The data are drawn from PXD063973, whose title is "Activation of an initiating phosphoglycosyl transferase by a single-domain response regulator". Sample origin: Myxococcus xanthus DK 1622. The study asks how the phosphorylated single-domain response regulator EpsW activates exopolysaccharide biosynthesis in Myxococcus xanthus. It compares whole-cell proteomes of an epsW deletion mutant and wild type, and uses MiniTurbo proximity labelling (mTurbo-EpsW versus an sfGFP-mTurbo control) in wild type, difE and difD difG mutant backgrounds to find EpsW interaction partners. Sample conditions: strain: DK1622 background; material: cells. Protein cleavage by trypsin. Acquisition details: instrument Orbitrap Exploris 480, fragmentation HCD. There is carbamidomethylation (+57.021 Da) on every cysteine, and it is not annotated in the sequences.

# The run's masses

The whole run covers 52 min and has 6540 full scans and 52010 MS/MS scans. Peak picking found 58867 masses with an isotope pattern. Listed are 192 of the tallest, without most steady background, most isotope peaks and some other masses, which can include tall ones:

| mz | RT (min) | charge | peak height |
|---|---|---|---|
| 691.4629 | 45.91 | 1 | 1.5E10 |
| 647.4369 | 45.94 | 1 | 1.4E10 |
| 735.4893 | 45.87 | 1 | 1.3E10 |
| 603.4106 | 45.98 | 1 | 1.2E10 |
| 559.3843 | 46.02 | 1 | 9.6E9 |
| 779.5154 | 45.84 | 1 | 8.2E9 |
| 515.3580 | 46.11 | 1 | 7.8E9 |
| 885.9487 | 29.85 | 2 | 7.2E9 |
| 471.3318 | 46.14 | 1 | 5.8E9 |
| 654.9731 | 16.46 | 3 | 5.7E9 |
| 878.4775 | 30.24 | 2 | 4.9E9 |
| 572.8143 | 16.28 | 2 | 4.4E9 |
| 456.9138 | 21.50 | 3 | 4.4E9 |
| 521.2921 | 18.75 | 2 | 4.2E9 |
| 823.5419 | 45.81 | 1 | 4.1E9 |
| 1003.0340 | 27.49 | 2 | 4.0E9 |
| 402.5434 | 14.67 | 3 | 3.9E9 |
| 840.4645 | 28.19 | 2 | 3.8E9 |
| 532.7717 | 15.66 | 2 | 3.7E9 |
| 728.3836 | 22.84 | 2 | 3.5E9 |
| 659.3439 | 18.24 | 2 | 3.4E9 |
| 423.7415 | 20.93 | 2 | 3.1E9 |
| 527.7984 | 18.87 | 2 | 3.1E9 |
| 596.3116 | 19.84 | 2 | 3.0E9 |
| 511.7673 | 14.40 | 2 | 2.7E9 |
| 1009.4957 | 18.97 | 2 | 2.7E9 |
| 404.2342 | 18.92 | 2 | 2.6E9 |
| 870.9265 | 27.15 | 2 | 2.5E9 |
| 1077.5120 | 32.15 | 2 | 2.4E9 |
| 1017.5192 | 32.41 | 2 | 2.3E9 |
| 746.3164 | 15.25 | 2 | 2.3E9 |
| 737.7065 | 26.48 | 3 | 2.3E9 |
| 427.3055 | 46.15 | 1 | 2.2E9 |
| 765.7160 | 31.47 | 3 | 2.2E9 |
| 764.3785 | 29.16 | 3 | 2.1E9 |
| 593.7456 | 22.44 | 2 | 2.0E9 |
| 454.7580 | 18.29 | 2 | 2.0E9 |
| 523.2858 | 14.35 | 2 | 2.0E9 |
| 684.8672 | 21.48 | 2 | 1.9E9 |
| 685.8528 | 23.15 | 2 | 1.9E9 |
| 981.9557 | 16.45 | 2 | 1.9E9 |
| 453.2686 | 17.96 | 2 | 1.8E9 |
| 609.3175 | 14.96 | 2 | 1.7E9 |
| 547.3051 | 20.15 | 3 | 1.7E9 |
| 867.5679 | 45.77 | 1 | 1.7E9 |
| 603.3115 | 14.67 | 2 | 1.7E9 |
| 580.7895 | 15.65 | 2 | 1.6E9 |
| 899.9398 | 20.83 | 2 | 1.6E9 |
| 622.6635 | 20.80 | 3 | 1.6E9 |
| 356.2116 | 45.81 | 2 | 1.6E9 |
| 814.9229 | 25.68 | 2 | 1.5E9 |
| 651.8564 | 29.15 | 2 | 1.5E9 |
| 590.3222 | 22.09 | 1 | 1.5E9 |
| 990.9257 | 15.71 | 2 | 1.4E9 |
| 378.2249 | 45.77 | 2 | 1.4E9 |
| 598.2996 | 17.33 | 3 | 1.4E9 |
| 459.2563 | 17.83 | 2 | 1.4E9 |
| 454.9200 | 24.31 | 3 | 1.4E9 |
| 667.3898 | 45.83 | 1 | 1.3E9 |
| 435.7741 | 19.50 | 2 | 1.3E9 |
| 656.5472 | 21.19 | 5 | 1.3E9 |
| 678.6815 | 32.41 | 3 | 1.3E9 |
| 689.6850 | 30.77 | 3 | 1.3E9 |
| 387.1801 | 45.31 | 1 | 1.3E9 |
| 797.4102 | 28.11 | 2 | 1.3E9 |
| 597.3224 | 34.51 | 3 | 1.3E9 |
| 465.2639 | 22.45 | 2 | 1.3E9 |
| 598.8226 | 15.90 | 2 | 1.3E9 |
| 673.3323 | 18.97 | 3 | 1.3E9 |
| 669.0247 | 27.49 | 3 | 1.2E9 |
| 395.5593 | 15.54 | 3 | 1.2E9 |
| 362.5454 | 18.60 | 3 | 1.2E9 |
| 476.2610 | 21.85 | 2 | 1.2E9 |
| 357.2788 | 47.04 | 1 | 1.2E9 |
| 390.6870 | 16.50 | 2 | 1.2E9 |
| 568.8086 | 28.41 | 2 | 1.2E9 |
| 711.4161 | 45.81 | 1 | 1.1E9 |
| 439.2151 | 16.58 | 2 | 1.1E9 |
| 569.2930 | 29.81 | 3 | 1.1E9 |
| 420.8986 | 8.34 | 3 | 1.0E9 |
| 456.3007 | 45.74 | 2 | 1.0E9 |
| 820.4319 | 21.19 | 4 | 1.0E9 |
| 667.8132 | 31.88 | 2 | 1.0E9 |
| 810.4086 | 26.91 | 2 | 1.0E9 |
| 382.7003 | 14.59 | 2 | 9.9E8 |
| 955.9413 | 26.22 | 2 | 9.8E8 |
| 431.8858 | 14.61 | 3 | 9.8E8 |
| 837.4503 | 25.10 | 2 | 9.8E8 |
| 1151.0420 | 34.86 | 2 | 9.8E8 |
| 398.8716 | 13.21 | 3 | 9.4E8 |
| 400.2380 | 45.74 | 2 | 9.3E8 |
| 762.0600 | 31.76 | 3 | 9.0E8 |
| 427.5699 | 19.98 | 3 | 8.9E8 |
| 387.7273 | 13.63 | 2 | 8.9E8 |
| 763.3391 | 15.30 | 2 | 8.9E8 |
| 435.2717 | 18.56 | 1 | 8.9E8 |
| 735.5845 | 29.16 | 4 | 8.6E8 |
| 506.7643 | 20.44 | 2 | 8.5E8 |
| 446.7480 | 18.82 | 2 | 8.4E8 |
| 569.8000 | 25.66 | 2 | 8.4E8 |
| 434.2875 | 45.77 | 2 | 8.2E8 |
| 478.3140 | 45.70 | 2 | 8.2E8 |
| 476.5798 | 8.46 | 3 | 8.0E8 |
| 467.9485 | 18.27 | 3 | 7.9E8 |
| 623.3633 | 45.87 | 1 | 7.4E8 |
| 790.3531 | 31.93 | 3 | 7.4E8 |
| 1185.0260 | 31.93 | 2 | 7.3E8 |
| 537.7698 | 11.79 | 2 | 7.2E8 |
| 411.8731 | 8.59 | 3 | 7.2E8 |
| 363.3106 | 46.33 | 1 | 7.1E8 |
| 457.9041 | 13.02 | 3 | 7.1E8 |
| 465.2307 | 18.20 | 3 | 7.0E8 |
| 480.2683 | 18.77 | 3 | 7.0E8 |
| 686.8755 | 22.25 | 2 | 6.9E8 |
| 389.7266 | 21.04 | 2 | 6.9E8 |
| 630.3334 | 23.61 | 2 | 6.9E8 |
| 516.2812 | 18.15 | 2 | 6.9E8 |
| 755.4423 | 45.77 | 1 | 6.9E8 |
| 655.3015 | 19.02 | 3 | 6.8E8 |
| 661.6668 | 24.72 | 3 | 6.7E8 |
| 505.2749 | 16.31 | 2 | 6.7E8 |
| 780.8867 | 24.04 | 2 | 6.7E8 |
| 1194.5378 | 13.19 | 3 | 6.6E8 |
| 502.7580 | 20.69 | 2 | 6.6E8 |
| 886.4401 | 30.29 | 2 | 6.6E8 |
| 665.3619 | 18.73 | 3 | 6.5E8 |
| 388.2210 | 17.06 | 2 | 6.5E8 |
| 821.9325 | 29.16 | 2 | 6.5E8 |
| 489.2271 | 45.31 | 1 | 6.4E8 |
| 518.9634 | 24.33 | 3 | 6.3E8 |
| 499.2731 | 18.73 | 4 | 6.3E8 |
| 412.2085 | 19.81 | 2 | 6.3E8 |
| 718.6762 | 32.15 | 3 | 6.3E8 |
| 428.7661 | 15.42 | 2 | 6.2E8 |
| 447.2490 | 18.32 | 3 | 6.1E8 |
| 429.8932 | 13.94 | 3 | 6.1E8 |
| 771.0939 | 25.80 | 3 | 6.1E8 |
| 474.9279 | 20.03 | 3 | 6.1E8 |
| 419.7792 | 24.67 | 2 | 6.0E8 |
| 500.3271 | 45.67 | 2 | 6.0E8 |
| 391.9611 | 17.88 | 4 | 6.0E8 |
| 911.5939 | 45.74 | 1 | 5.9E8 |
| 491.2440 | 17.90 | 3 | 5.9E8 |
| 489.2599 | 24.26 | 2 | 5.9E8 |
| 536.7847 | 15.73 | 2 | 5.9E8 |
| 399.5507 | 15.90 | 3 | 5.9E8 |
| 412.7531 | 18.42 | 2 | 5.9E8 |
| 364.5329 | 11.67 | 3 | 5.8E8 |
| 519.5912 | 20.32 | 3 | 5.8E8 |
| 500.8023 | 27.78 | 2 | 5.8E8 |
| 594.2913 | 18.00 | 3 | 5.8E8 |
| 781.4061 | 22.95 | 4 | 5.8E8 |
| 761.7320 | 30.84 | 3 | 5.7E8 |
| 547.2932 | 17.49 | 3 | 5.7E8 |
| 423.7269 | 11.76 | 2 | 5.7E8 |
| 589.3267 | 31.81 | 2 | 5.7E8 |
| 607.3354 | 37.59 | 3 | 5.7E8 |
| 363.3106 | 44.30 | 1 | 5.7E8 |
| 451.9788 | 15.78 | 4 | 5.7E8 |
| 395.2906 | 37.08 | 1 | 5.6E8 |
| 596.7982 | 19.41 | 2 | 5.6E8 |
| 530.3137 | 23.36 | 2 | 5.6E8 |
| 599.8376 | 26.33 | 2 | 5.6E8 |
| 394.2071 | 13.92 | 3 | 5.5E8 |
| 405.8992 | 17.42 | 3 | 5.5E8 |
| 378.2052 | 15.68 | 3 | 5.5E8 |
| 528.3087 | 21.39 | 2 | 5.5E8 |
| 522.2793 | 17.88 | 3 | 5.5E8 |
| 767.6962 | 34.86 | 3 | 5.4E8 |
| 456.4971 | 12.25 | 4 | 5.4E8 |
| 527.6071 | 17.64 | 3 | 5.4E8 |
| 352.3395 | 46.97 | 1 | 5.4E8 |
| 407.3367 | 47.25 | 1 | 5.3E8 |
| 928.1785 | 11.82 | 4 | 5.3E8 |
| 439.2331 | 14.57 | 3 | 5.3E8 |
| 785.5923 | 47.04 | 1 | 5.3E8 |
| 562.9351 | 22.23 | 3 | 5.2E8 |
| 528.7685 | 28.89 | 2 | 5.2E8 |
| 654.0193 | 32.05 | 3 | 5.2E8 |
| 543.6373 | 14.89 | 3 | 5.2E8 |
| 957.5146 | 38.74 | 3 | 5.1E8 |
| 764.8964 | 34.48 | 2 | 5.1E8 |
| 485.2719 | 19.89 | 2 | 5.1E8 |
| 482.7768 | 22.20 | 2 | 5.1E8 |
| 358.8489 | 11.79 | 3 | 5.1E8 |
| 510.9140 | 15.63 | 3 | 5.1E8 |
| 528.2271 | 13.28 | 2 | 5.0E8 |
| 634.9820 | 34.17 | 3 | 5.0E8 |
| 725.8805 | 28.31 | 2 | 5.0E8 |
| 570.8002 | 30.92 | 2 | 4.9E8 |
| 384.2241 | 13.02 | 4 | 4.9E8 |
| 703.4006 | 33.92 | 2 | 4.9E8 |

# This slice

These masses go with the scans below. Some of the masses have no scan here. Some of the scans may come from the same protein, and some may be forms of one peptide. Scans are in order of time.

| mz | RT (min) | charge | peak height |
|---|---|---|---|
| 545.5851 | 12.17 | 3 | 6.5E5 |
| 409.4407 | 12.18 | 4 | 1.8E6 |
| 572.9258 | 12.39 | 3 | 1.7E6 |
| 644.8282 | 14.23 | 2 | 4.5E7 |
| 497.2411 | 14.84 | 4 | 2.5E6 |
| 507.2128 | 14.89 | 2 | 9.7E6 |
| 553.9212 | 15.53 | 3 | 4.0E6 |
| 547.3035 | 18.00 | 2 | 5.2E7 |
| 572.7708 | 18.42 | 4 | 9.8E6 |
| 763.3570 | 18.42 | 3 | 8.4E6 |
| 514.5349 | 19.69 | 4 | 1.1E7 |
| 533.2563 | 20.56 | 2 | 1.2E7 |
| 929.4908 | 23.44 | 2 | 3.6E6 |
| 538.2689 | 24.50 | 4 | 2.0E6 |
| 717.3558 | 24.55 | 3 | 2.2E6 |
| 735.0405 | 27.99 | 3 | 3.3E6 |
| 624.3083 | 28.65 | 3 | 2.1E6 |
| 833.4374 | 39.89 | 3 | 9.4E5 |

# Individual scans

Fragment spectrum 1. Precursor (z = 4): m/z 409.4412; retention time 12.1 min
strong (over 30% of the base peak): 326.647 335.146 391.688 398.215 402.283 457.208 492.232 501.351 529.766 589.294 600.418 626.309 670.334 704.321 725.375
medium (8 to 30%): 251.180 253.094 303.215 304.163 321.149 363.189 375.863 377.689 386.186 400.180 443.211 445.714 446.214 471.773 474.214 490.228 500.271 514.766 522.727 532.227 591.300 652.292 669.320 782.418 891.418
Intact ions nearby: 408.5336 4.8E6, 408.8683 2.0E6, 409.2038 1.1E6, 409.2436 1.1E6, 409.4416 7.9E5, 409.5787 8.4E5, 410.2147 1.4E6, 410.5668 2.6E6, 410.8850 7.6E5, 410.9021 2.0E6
Assignment: HEAGHHLMMVEDTK (high)
From: Iron-containing redox enzyme family protein (MXAN_3534, Q1D6J5)
Identified fragments: b7^2 (391.688) | b8^2 (457.208) | b6^2 (335.146) | y6-18 (704.321) | y4 (492.232) | b9^2 (522.727) | y3 (363.189) | y4-18 (474.214) | b5 (532.227) | y5 (591.300)
Another precursor seems to contribute: RPSGPMVVVKR, 3+, precursor 409.25. Ions: y2 (303.215) | b4 (398.215) | y3 (402.283) | y4 (501.351) | y5 (600.418) | b6 (626.309) | b7 (725.375)

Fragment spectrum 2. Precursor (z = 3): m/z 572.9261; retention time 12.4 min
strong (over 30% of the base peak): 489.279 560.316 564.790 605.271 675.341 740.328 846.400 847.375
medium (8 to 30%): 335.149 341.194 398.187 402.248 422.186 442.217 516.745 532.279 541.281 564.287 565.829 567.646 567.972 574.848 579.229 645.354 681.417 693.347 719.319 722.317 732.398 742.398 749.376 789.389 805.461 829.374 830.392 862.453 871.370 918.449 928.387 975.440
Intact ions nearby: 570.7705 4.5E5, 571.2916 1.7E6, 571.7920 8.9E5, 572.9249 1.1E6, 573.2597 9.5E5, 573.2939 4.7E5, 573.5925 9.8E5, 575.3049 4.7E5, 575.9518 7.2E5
Assignment: IEGHTDSMGNDASNLR (fairly high)
From: OmpA domain protein (MXAN_5194, Q1D1X6)
Identified fragments: y4 (489.279) | y5 (560.316) | y6 (675.341) | b7 (740.328) | y8 (846.400) | y8-17 (829.374) | y3 (402.248) | b7-18 (722.317) | b9 (928.387) | y7 (789.389) | b8 (871.370) | b11^2 (579.229)
Another precursor seems to contribute: GLGAGANPEM(ox)GR, 2+, precursor 573.27. Ions: y5 (605.271) | y6 (719.319) | y8 (847.375) | y10 (975.440)

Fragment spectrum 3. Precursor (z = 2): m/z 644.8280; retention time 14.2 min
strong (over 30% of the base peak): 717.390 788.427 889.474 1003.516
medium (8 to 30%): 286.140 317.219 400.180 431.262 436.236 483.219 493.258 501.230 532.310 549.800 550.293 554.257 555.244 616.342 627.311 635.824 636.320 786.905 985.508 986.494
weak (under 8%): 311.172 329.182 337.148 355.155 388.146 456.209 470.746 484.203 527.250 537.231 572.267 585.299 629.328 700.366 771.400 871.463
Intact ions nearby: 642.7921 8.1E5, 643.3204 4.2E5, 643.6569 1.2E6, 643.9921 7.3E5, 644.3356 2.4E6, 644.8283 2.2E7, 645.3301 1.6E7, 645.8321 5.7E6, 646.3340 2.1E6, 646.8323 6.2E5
Assignment: GDLNTAANTNLGK (high)
From: Transporter, MotA/TolQ/ExbB proton channel family (MXAN_1448, Q1DCB8)
Identified fragments: y8 (788.427) | y7 (717.390) | y9 (889.474) | y10 (1003.516) | y10-17 (986.494) | y10-18^2 (493.258) | b3 (286.140) | parent-17^2 (636.320) | y11-17^2 (550.293) | parent-18^2 (635.824) | y5 (532.310) | y3 (317.219) | y10-18 (985.508) | b5 (501.230) | y11-18^2 (549.800) | y4 (431.262) | b6-17 (555.244) | b4 (400.180) | b5-18 (483.219) | b6-18 (554.257) | y9-18^2 (436.236) | b5-17 (484.203) | internal LNT (329.182) | y9-18 (871.463) | internal LNT-18 (311.172) | b6 (572.267) | y7-17 (700.366) | y6-17 (629.328) | y8-17 (771.400)

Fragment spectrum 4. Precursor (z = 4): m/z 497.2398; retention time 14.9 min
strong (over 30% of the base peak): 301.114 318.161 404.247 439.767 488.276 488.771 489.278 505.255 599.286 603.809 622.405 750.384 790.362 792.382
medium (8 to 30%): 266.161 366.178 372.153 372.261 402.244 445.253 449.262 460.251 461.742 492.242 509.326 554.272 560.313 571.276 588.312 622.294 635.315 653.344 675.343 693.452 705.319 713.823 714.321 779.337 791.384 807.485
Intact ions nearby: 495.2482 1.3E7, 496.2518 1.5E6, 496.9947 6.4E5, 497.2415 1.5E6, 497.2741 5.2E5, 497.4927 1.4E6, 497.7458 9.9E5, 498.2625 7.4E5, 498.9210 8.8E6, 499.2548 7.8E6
Against scan 2, this peptide measures about 269.17 Da heavier. Recurring here: that scan's y3, y4, y5 and y6. Moved by the same mass, divided by the ion's charge: that scan's b11^2 to 713.823 (b13^2 here).
Assignment: IRIEGHTDSMGNDASNLR (fairly high)
From: OmpA domain protein (MXAN_5194, Q1D1X6)
Identified fragments: y4 (489.278) | b9^2 (505.255) | b11^2 (599.286) | internal NDA (301.114) | y6 (675.343) | y3 (402.244) | b13^2 M+1 (714.321) | b13^2 (713.823) | b13-17^2 (705.319) | b8^2 (461.742) | y5 (560.313)

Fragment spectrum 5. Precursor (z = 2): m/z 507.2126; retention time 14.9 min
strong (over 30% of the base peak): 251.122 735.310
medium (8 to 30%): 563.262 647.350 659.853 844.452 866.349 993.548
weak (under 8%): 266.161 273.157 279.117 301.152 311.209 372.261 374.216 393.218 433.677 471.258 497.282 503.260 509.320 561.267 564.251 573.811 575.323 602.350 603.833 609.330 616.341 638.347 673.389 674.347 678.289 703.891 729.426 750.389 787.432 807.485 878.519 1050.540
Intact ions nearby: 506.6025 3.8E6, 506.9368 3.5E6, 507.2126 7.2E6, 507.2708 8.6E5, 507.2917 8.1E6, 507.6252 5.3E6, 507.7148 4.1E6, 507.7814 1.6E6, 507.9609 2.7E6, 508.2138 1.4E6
Assignment: FMGDCVER (high)
From: Iron-containing redox enzyme family protein (MXAN_3534, Q1D6J5)
Identified fragments: y6 (735.310) | a2 (251.122) | y7 (866.349) | y4 (563.262) | y5 (678.289) | b2 (279.117) | y7^2 (433.677)
Another precursor seems to contribute: AQTASSKDLLEQAR, 3+, precursor 506.60. Ions: b3 (301.152) | y3 (374.216) | y4 (503.260) | y5 (616.341) | b7 (674.347) | y6 (729.426) | y7 (844.452)

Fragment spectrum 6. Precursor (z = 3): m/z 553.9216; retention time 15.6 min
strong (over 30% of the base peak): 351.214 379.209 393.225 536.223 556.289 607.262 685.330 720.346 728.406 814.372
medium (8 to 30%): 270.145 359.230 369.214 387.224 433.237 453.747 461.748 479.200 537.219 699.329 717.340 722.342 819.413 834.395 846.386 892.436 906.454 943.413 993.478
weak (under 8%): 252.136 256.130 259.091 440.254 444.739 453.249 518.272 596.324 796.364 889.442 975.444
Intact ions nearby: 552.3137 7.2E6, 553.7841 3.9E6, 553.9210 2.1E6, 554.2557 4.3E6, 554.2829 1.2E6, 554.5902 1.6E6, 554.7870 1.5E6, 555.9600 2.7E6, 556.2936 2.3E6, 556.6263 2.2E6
Assignment: TDKPSSTEEEYFAR (fairly high)
From: Transcription factor zinc-finger domain-containing protein (MXAN_1461, Q1DCA5)
Identified fragments: y4 (556.289) | y5 (685.330) | y6 (814.372) | y3 (393.225) | b8 (846.386) | b7-18 (699.329) | b7 (717.340) | y7 (943.413) | y12^2 (722.342) | y6-18 (796.364) | b5-18^2 (256.130)

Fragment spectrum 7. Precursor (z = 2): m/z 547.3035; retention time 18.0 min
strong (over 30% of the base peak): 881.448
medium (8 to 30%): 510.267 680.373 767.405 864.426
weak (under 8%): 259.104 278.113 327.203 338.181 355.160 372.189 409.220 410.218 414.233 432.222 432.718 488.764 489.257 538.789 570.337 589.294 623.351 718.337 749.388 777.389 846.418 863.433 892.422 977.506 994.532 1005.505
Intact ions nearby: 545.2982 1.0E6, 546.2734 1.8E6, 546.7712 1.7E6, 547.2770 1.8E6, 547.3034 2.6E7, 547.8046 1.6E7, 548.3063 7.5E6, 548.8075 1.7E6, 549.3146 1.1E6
Assignment: VINSGLTAYR (high)
From: Transporter, MotA/TolQ/ExbB proton channel family (MXAN_1448, Q1DCB8)
Identified fragments: y8 (881.448) | y7 (767.405) | y6 (680.373) | y4 (510.267) | y8-17 (864.426) | y9 (994.532) | y5 (623.351) | b3 (327.203) | y8-18 (863.433) | y3 (409.220) | y8-18^2 (432.222) | y8-17^2 (432.718) | y2 (338.181) | y9-17 (977.506) | internal NSG (259.104) | y9-17^2 (489.257) | y9-18^2 (488.764) | internal INSG (372.189) | b4 (414.233) | parent-17^2 (538.789) | y7-18 (749.388)

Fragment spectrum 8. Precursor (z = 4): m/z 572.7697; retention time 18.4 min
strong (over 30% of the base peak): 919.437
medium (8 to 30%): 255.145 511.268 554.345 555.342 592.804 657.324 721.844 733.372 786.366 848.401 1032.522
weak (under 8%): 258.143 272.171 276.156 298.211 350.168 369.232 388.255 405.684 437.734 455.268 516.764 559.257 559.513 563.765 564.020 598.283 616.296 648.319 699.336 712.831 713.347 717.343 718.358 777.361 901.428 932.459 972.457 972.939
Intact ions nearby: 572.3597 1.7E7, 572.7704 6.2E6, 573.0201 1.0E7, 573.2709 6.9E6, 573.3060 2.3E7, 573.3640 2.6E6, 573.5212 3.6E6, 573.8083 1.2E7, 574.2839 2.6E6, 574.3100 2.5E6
Assignment: TDKPSSTEEEYFAREEIEK (high)
From: Transcription factor zinc-finger domain-containing protein (MXAN_1461, Q1DCA5)
Identified fragments: y11^2 (721.844) | y10^2 (657.324) | y12^2 (786.366) | y9^2 (592.804) | y8^2 (511.268) | y7^2 (437.734) | y11-18^2 (712.831) | y2 (276.156) | y12-18^2 (777.361) | y2-18 (258.143) | b6 (616.296) | y10-18^2 (648.319) | b7-18 (699.336) | b6-18 (598.283) | b7-18^2 (350.168) | y16^2 (972.457) | b7 (717.343)
Another precursor seems to contribute: LLADTEDGLAK, 2+, precursor 573.31. Ions: b3 (298.211) | y4 (388.255) | y7 (733.372) | y8 (848.401) | y9 (919.437) | y10 (1032.522)

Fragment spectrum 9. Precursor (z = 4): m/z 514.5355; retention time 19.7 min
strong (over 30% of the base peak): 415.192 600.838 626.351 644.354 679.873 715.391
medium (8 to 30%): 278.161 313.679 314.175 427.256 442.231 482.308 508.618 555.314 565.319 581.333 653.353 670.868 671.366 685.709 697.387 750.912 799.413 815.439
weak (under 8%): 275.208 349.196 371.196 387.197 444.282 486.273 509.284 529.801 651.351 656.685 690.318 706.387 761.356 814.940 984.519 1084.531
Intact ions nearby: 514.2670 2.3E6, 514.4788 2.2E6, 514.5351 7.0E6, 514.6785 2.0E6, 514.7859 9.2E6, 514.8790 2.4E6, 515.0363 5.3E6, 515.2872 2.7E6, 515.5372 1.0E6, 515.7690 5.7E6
Assignment: LALEQAAASAAQQREELKK (high)
From: Transcription factor zinc-finger domain-containing protein (MXAN_1461, Q1DCA5)
Identified fragments: y12^2 (679.873) | y11^2 (644.354) | internal REE (415.192) | y13^2 (715.391) | b6 (626.351) | y10^2 (600.838) | y9^2 (565.319) | b5 (555.314) | parent^3 (685.709) | y14^2 (750.912) | b4 (427.256) | y12-17^2 (671.366) | y12-18^2 (670.868) | b7 (697.387) | internal ALEQ (442.231) | internal LEQ (371.196) | y2 (275.208) | y13-18^2 (706.387) | y15^2 (814.940) | y8^2 (529.801)

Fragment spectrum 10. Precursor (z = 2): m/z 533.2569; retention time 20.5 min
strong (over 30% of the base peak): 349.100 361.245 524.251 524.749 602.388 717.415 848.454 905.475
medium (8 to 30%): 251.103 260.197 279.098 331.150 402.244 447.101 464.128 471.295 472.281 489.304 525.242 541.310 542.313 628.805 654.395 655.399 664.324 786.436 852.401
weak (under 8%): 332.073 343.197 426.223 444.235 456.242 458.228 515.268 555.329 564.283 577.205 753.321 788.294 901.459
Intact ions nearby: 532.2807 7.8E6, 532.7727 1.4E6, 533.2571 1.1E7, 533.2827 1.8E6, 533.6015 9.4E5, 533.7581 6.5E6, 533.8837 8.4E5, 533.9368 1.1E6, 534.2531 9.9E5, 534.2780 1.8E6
Assignment: CGMDLQTLK (high)
From: Transcription factor zinc-finger domain-containing protein (MXAN_1461, Q1DCA5)
Identified fragments: y6 (717.415) | y7 (848.454) | y8 (905.475) | y5 (602.388) | y3 (361.245) | parent-17^2 (524.749) | parent-18^2 (524.251) | b3 (349.100) | y4 (489.304) | y2 (260.197) | b4 (464.128) | y4-17 (472.281) | y4-18 (471.295) | y8-18^2 (444.235) | internal DLQT (458.228) | internal LQT (343.197)

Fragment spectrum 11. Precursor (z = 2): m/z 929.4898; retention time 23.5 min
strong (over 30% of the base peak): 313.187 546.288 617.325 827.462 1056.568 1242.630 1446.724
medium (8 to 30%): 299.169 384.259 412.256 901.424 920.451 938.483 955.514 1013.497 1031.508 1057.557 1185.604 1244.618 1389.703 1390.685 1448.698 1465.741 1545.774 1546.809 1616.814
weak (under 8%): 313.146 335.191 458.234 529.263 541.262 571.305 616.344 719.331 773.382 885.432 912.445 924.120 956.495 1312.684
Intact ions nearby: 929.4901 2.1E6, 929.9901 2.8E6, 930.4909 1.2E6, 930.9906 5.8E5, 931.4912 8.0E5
Assignment: IQAVGFGETQPIAPNSTK (high)
From: OmpA domain protein (MXAN_5194, Q1D1X6)
Identified fragments: y5 (546.288) | y8 (827.462) | y14 (1446.724) | b3 (313.187) | y6 (617.325) | y12 (1242.630) | y10 (1056.568) | y16 (1616.814) | b4 (412.256) | y15 (1545.774) | y13 (1389.703) | internal QAV (299.169) | a4 (384.259) | y11 (1185.604) | y9 (955.514) | y9-17 (938.483) | b10-18 (1013.497) | b10 (1031.508) | y3 (335.191) | b6 (616.344) | b9-18 (885.432) | b13 (1312.684) | y5-17 (529.263)

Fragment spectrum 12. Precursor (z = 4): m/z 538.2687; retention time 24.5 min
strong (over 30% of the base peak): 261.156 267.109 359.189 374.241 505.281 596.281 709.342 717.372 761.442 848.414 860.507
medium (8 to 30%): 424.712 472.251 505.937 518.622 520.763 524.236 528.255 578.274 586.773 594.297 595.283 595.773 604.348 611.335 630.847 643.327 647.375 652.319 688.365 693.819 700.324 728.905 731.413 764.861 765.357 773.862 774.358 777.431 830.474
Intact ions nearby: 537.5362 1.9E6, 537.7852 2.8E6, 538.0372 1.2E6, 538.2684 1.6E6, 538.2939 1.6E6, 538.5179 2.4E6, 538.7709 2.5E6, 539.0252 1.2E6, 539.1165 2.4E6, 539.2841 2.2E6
Assignment: EHTEIDVGHTALNEVMLNK (fairly high)
From: Iron-containing redox enzyme family protein (MXAN_3534, Q1D6J5)
Identified fragments: y4 (505.281) | y2 (261.156) | y3 (374.241) | b13^2 (709.342) | b2 (267.109) | b11^2 (595.773) | b14^2 M+1 (774.358) | b11-18^2 (586.773) | b12^2 (652.319) | y5 (604.348) | b14^2 (773.862) | y8-17^2 (472.251) | b14-18^2 M+1 (765.357) | b14-18^2 (764.861)

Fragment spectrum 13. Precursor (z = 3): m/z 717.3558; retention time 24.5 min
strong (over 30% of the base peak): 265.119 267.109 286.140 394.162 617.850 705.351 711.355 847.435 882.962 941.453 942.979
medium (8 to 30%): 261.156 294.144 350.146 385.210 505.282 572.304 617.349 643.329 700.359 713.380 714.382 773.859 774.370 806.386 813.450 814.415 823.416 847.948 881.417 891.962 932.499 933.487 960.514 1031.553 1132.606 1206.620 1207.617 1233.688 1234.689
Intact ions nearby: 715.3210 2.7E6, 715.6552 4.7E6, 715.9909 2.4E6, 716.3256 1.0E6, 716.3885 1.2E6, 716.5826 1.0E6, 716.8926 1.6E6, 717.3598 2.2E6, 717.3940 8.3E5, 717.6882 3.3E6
Same neutral mass as scan 12, at another charge and at about the same time. The peaks in common include scan 12's b2, b14^2, y2 and y4.
Assignment: EHTEIDVGHTALNEVMLNK (high)
From: Iron-containing redox enzyme family protein (MXAN_3534, Q1D6J5)
Identified fragments: b2 (267.109) | parent-18^3 (711.355) | y16-18^2 (882.962) | y7 (847.435) | y2 (261.156) | y10 (1132.606) | y17-18^2 (933.487) | y16^2 (891.962) | y9 (1031.553) | b14^2 (773.859) | b3-18 (350.146) | y4 (505.282) | internal IDVG (385.210) | y13^2 (713.380) | y8 (960.514)

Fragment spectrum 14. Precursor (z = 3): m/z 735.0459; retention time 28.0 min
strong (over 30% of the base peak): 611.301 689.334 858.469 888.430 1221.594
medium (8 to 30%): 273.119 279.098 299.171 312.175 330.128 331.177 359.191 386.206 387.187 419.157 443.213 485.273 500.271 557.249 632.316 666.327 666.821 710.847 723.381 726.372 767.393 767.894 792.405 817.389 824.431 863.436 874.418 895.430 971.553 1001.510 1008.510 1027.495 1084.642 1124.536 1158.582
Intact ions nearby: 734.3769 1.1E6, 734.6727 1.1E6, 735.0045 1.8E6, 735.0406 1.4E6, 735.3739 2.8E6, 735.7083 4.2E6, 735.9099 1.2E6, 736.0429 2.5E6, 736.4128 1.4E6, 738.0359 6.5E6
Assignment: LNAEELIAQPPTEAMKEYR (fairly high)
From: Iron-containing redox enzyme family protein (MXAN_3534, Q1D6J5)
Identified fragments: y10^2 (611.301) | y10 (1221.594) | y11-17^2 (666.821) | internal AEE (330.128) | y13^2 M+1 (767.894) | y9 (1124.536) | y13^2 (767.393) | y12^2 (710.847) | y11-18^2 (666.327) | b3 (299.171) | b5 (557.249) | y8 (1027.495) | y5 (726.372) | internal AEEL (443.213)
Another precursor seems to contribute: GTDILLGGNAEVLAK, 2+, precursor 735.91. Ions: b4 (387.187) | b5 (500.271) | y9 (858.469) | y10 (971.553) | y11 (1084.642)

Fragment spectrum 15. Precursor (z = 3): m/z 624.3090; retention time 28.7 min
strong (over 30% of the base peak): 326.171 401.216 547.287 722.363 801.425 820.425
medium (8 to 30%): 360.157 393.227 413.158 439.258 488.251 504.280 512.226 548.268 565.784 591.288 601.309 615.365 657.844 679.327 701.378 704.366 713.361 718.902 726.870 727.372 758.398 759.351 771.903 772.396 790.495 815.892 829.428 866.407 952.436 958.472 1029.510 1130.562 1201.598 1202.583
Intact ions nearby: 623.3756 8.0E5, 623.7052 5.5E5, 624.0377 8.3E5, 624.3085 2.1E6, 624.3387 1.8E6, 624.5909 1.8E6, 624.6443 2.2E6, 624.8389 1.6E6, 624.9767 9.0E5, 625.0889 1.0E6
Assignment: CAPVELATAEAHLDFAR (high)
From: OmpA domain protein (MXAN_5194, Q1D1X6)
Identified fragments: y15^3 (547.287) | y15^2 (820.425) | y13^2 (722.363) | internal PVE (326.171) | y11^2 (601.309) | y10 (1130.562) | y11 (1201.598) | y6 (758.398) | y8 (958.472) | y9 (1029.510) | y7 (829.428) | internal PVEL (439.258) | y10^2 (565.784) | y12^2 (657.844) | y14^2 (771.903) | y13-18^2 (713.361) | y3 (393.227)
Another precursor seems to contribute: SMGHVAATKPLPFDKIPLTWER, 4+, precursor 624.34. Ions: b4 (413.158) | b5 (512.226) | y4 (591.288) | y6 (801.425)

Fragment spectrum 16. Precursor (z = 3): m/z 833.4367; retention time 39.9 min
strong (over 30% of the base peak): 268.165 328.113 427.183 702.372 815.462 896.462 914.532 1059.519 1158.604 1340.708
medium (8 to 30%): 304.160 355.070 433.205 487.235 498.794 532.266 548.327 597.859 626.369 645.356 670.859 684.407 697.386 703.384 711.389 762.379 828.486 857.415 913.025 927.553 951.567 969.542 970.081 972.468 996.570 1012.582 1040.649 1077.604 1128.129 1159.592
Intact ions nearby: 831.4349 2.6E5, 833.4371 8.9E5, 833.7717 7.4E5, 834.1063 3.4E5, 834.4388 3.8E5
Assignment: VAGPLMAAGQYVPDDVVIGIVEER (fairly high)
From: Adenylate kinase (adk, Q1D754)
Identified fragments: y12 (1340.708) | y7 (815.462) | y6 (702.372) | b12 (1158.604) | internal GPL (268.165) | internal PDD (328.113) | b11 (1059.519) | b10 (896.462) | y8 (914.532) | internal VPDD (427.183) | y4 (532.266) | y5 (645.356) | y9-17 (996.570) | y12^2 (670.859) | y9-17^2 (498.794) | b8 (711.389) | y2 (304.160) | y3 (433.205)

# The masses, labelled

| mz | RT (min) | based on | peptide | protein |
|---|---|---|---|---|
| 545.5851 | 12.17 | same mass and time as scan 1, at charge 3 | HEAGHHLMMVEDTK | Iron-containing redox enzyme family protein (Q1D6J5) |
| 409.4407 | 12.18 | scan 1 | HEAGHHLMMVEDTK | Iron-containing redox enzyme family protein (Q1D6J5) |
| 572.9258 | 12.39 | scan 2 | IEGHTDSMGNDASNLR | OmpA domain protein (Q1D1X6) |
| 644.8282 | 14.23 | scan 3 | GDLNTAANTNLGK | Transporter, MotA/TolQ/ExbB proton channel family (Q1DCB8) |
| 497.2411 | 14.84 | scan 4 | IRIEGHTDSMGNDASNLR | OmpA domain protein (Q1D1X6) |
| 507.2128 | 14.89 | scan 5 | FMGDCVER | Iron-containing redox enzyme family protein (Q1D6J5) |
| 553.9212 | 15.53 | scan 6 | TDKPSSTEEEYFAR | Transcription factor zinc-finger domain-containing protein (Q1DCA5) |
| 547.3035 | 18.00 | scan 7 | VINSGLTAYR | Transporter, MotA/TolQ/ExbB proton channel family (Q1DCB8) |
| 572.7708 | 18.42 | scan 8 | TDKPSSTEEEYFAREEIEK | Transcription factor zinc-finger domain-containing protein (Q1DCA5) |
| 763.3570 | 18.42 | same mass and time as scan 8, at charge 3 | TDKPSSTEEEYFAREEIEK | Transcription factor zinc-finger domain-containing protein (Q1DCA5) |
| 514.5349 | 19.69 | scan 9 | LALEQAAASAAQQREELKK | Transcription factor zinc-finger domain-containing protein (Q1DCA5) |
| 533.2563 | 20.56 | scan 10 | CGMDLQTLK | Transcription factor zinc-finger domain-containing protein (Q1DCA5) |
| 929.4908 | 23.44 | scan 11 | IQAVGFGETQPIAPNSTK | OmpA domain protein (Q1D1X6) |
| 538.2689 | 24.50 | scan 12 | EHTEIDVGHTALNEVMLNK | Iron-containing redox enzyme family protein (Q1D6J5) |
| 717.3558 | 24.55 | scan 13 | EHTEIDVGHTALNEVMLNK | Iron-containing redox enzyme family protein (Q1D6J5) |
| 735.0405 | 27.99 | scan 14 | LNAEELIAQPPTEAMKEYR | Iron-containing redox enzyme family protein (Q1D6J5) |
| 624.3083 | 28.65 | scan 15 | CAPVELATAEAHLDFAR | OmpA domain protein (Q1D1X6) |
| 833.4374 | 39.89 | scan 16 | VAGPLMAAGQYVPDDVVIGIVEER | adk |

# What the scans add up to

- Scans 1, 5, 12, 13 and 14: 4 peptides of Iron-containing redox enzyme family protein (MXAN_3534, Q1D6J5). These scans cover residues 89-102, 116-134, 188-206 and 232-239 of its 250 residues.
- Scans 2, 4, 11 and 15: 4 peptides of OmpA domain protein (MXAN_5194, Q1D1X6). These scans cover residues 53-69, 404-421 and 444-461 of its 476 residues.
- Scans 3 and 7: 2 peptides of Transporter, MotA/TolQ/ExbB proton channel family (MXAN_1448, Q1DCB8). These scans cover residues 62-74 and 82-91 of its 227 residues.
- Scans 6, 8, 9 and 10: 4 peptides of Transcription factor zinc-finger domain-containing protein (MXAN_1461, Q1DCA5). These scans cover residues 11-29, 33-51 and 60-68 of its 116 residues.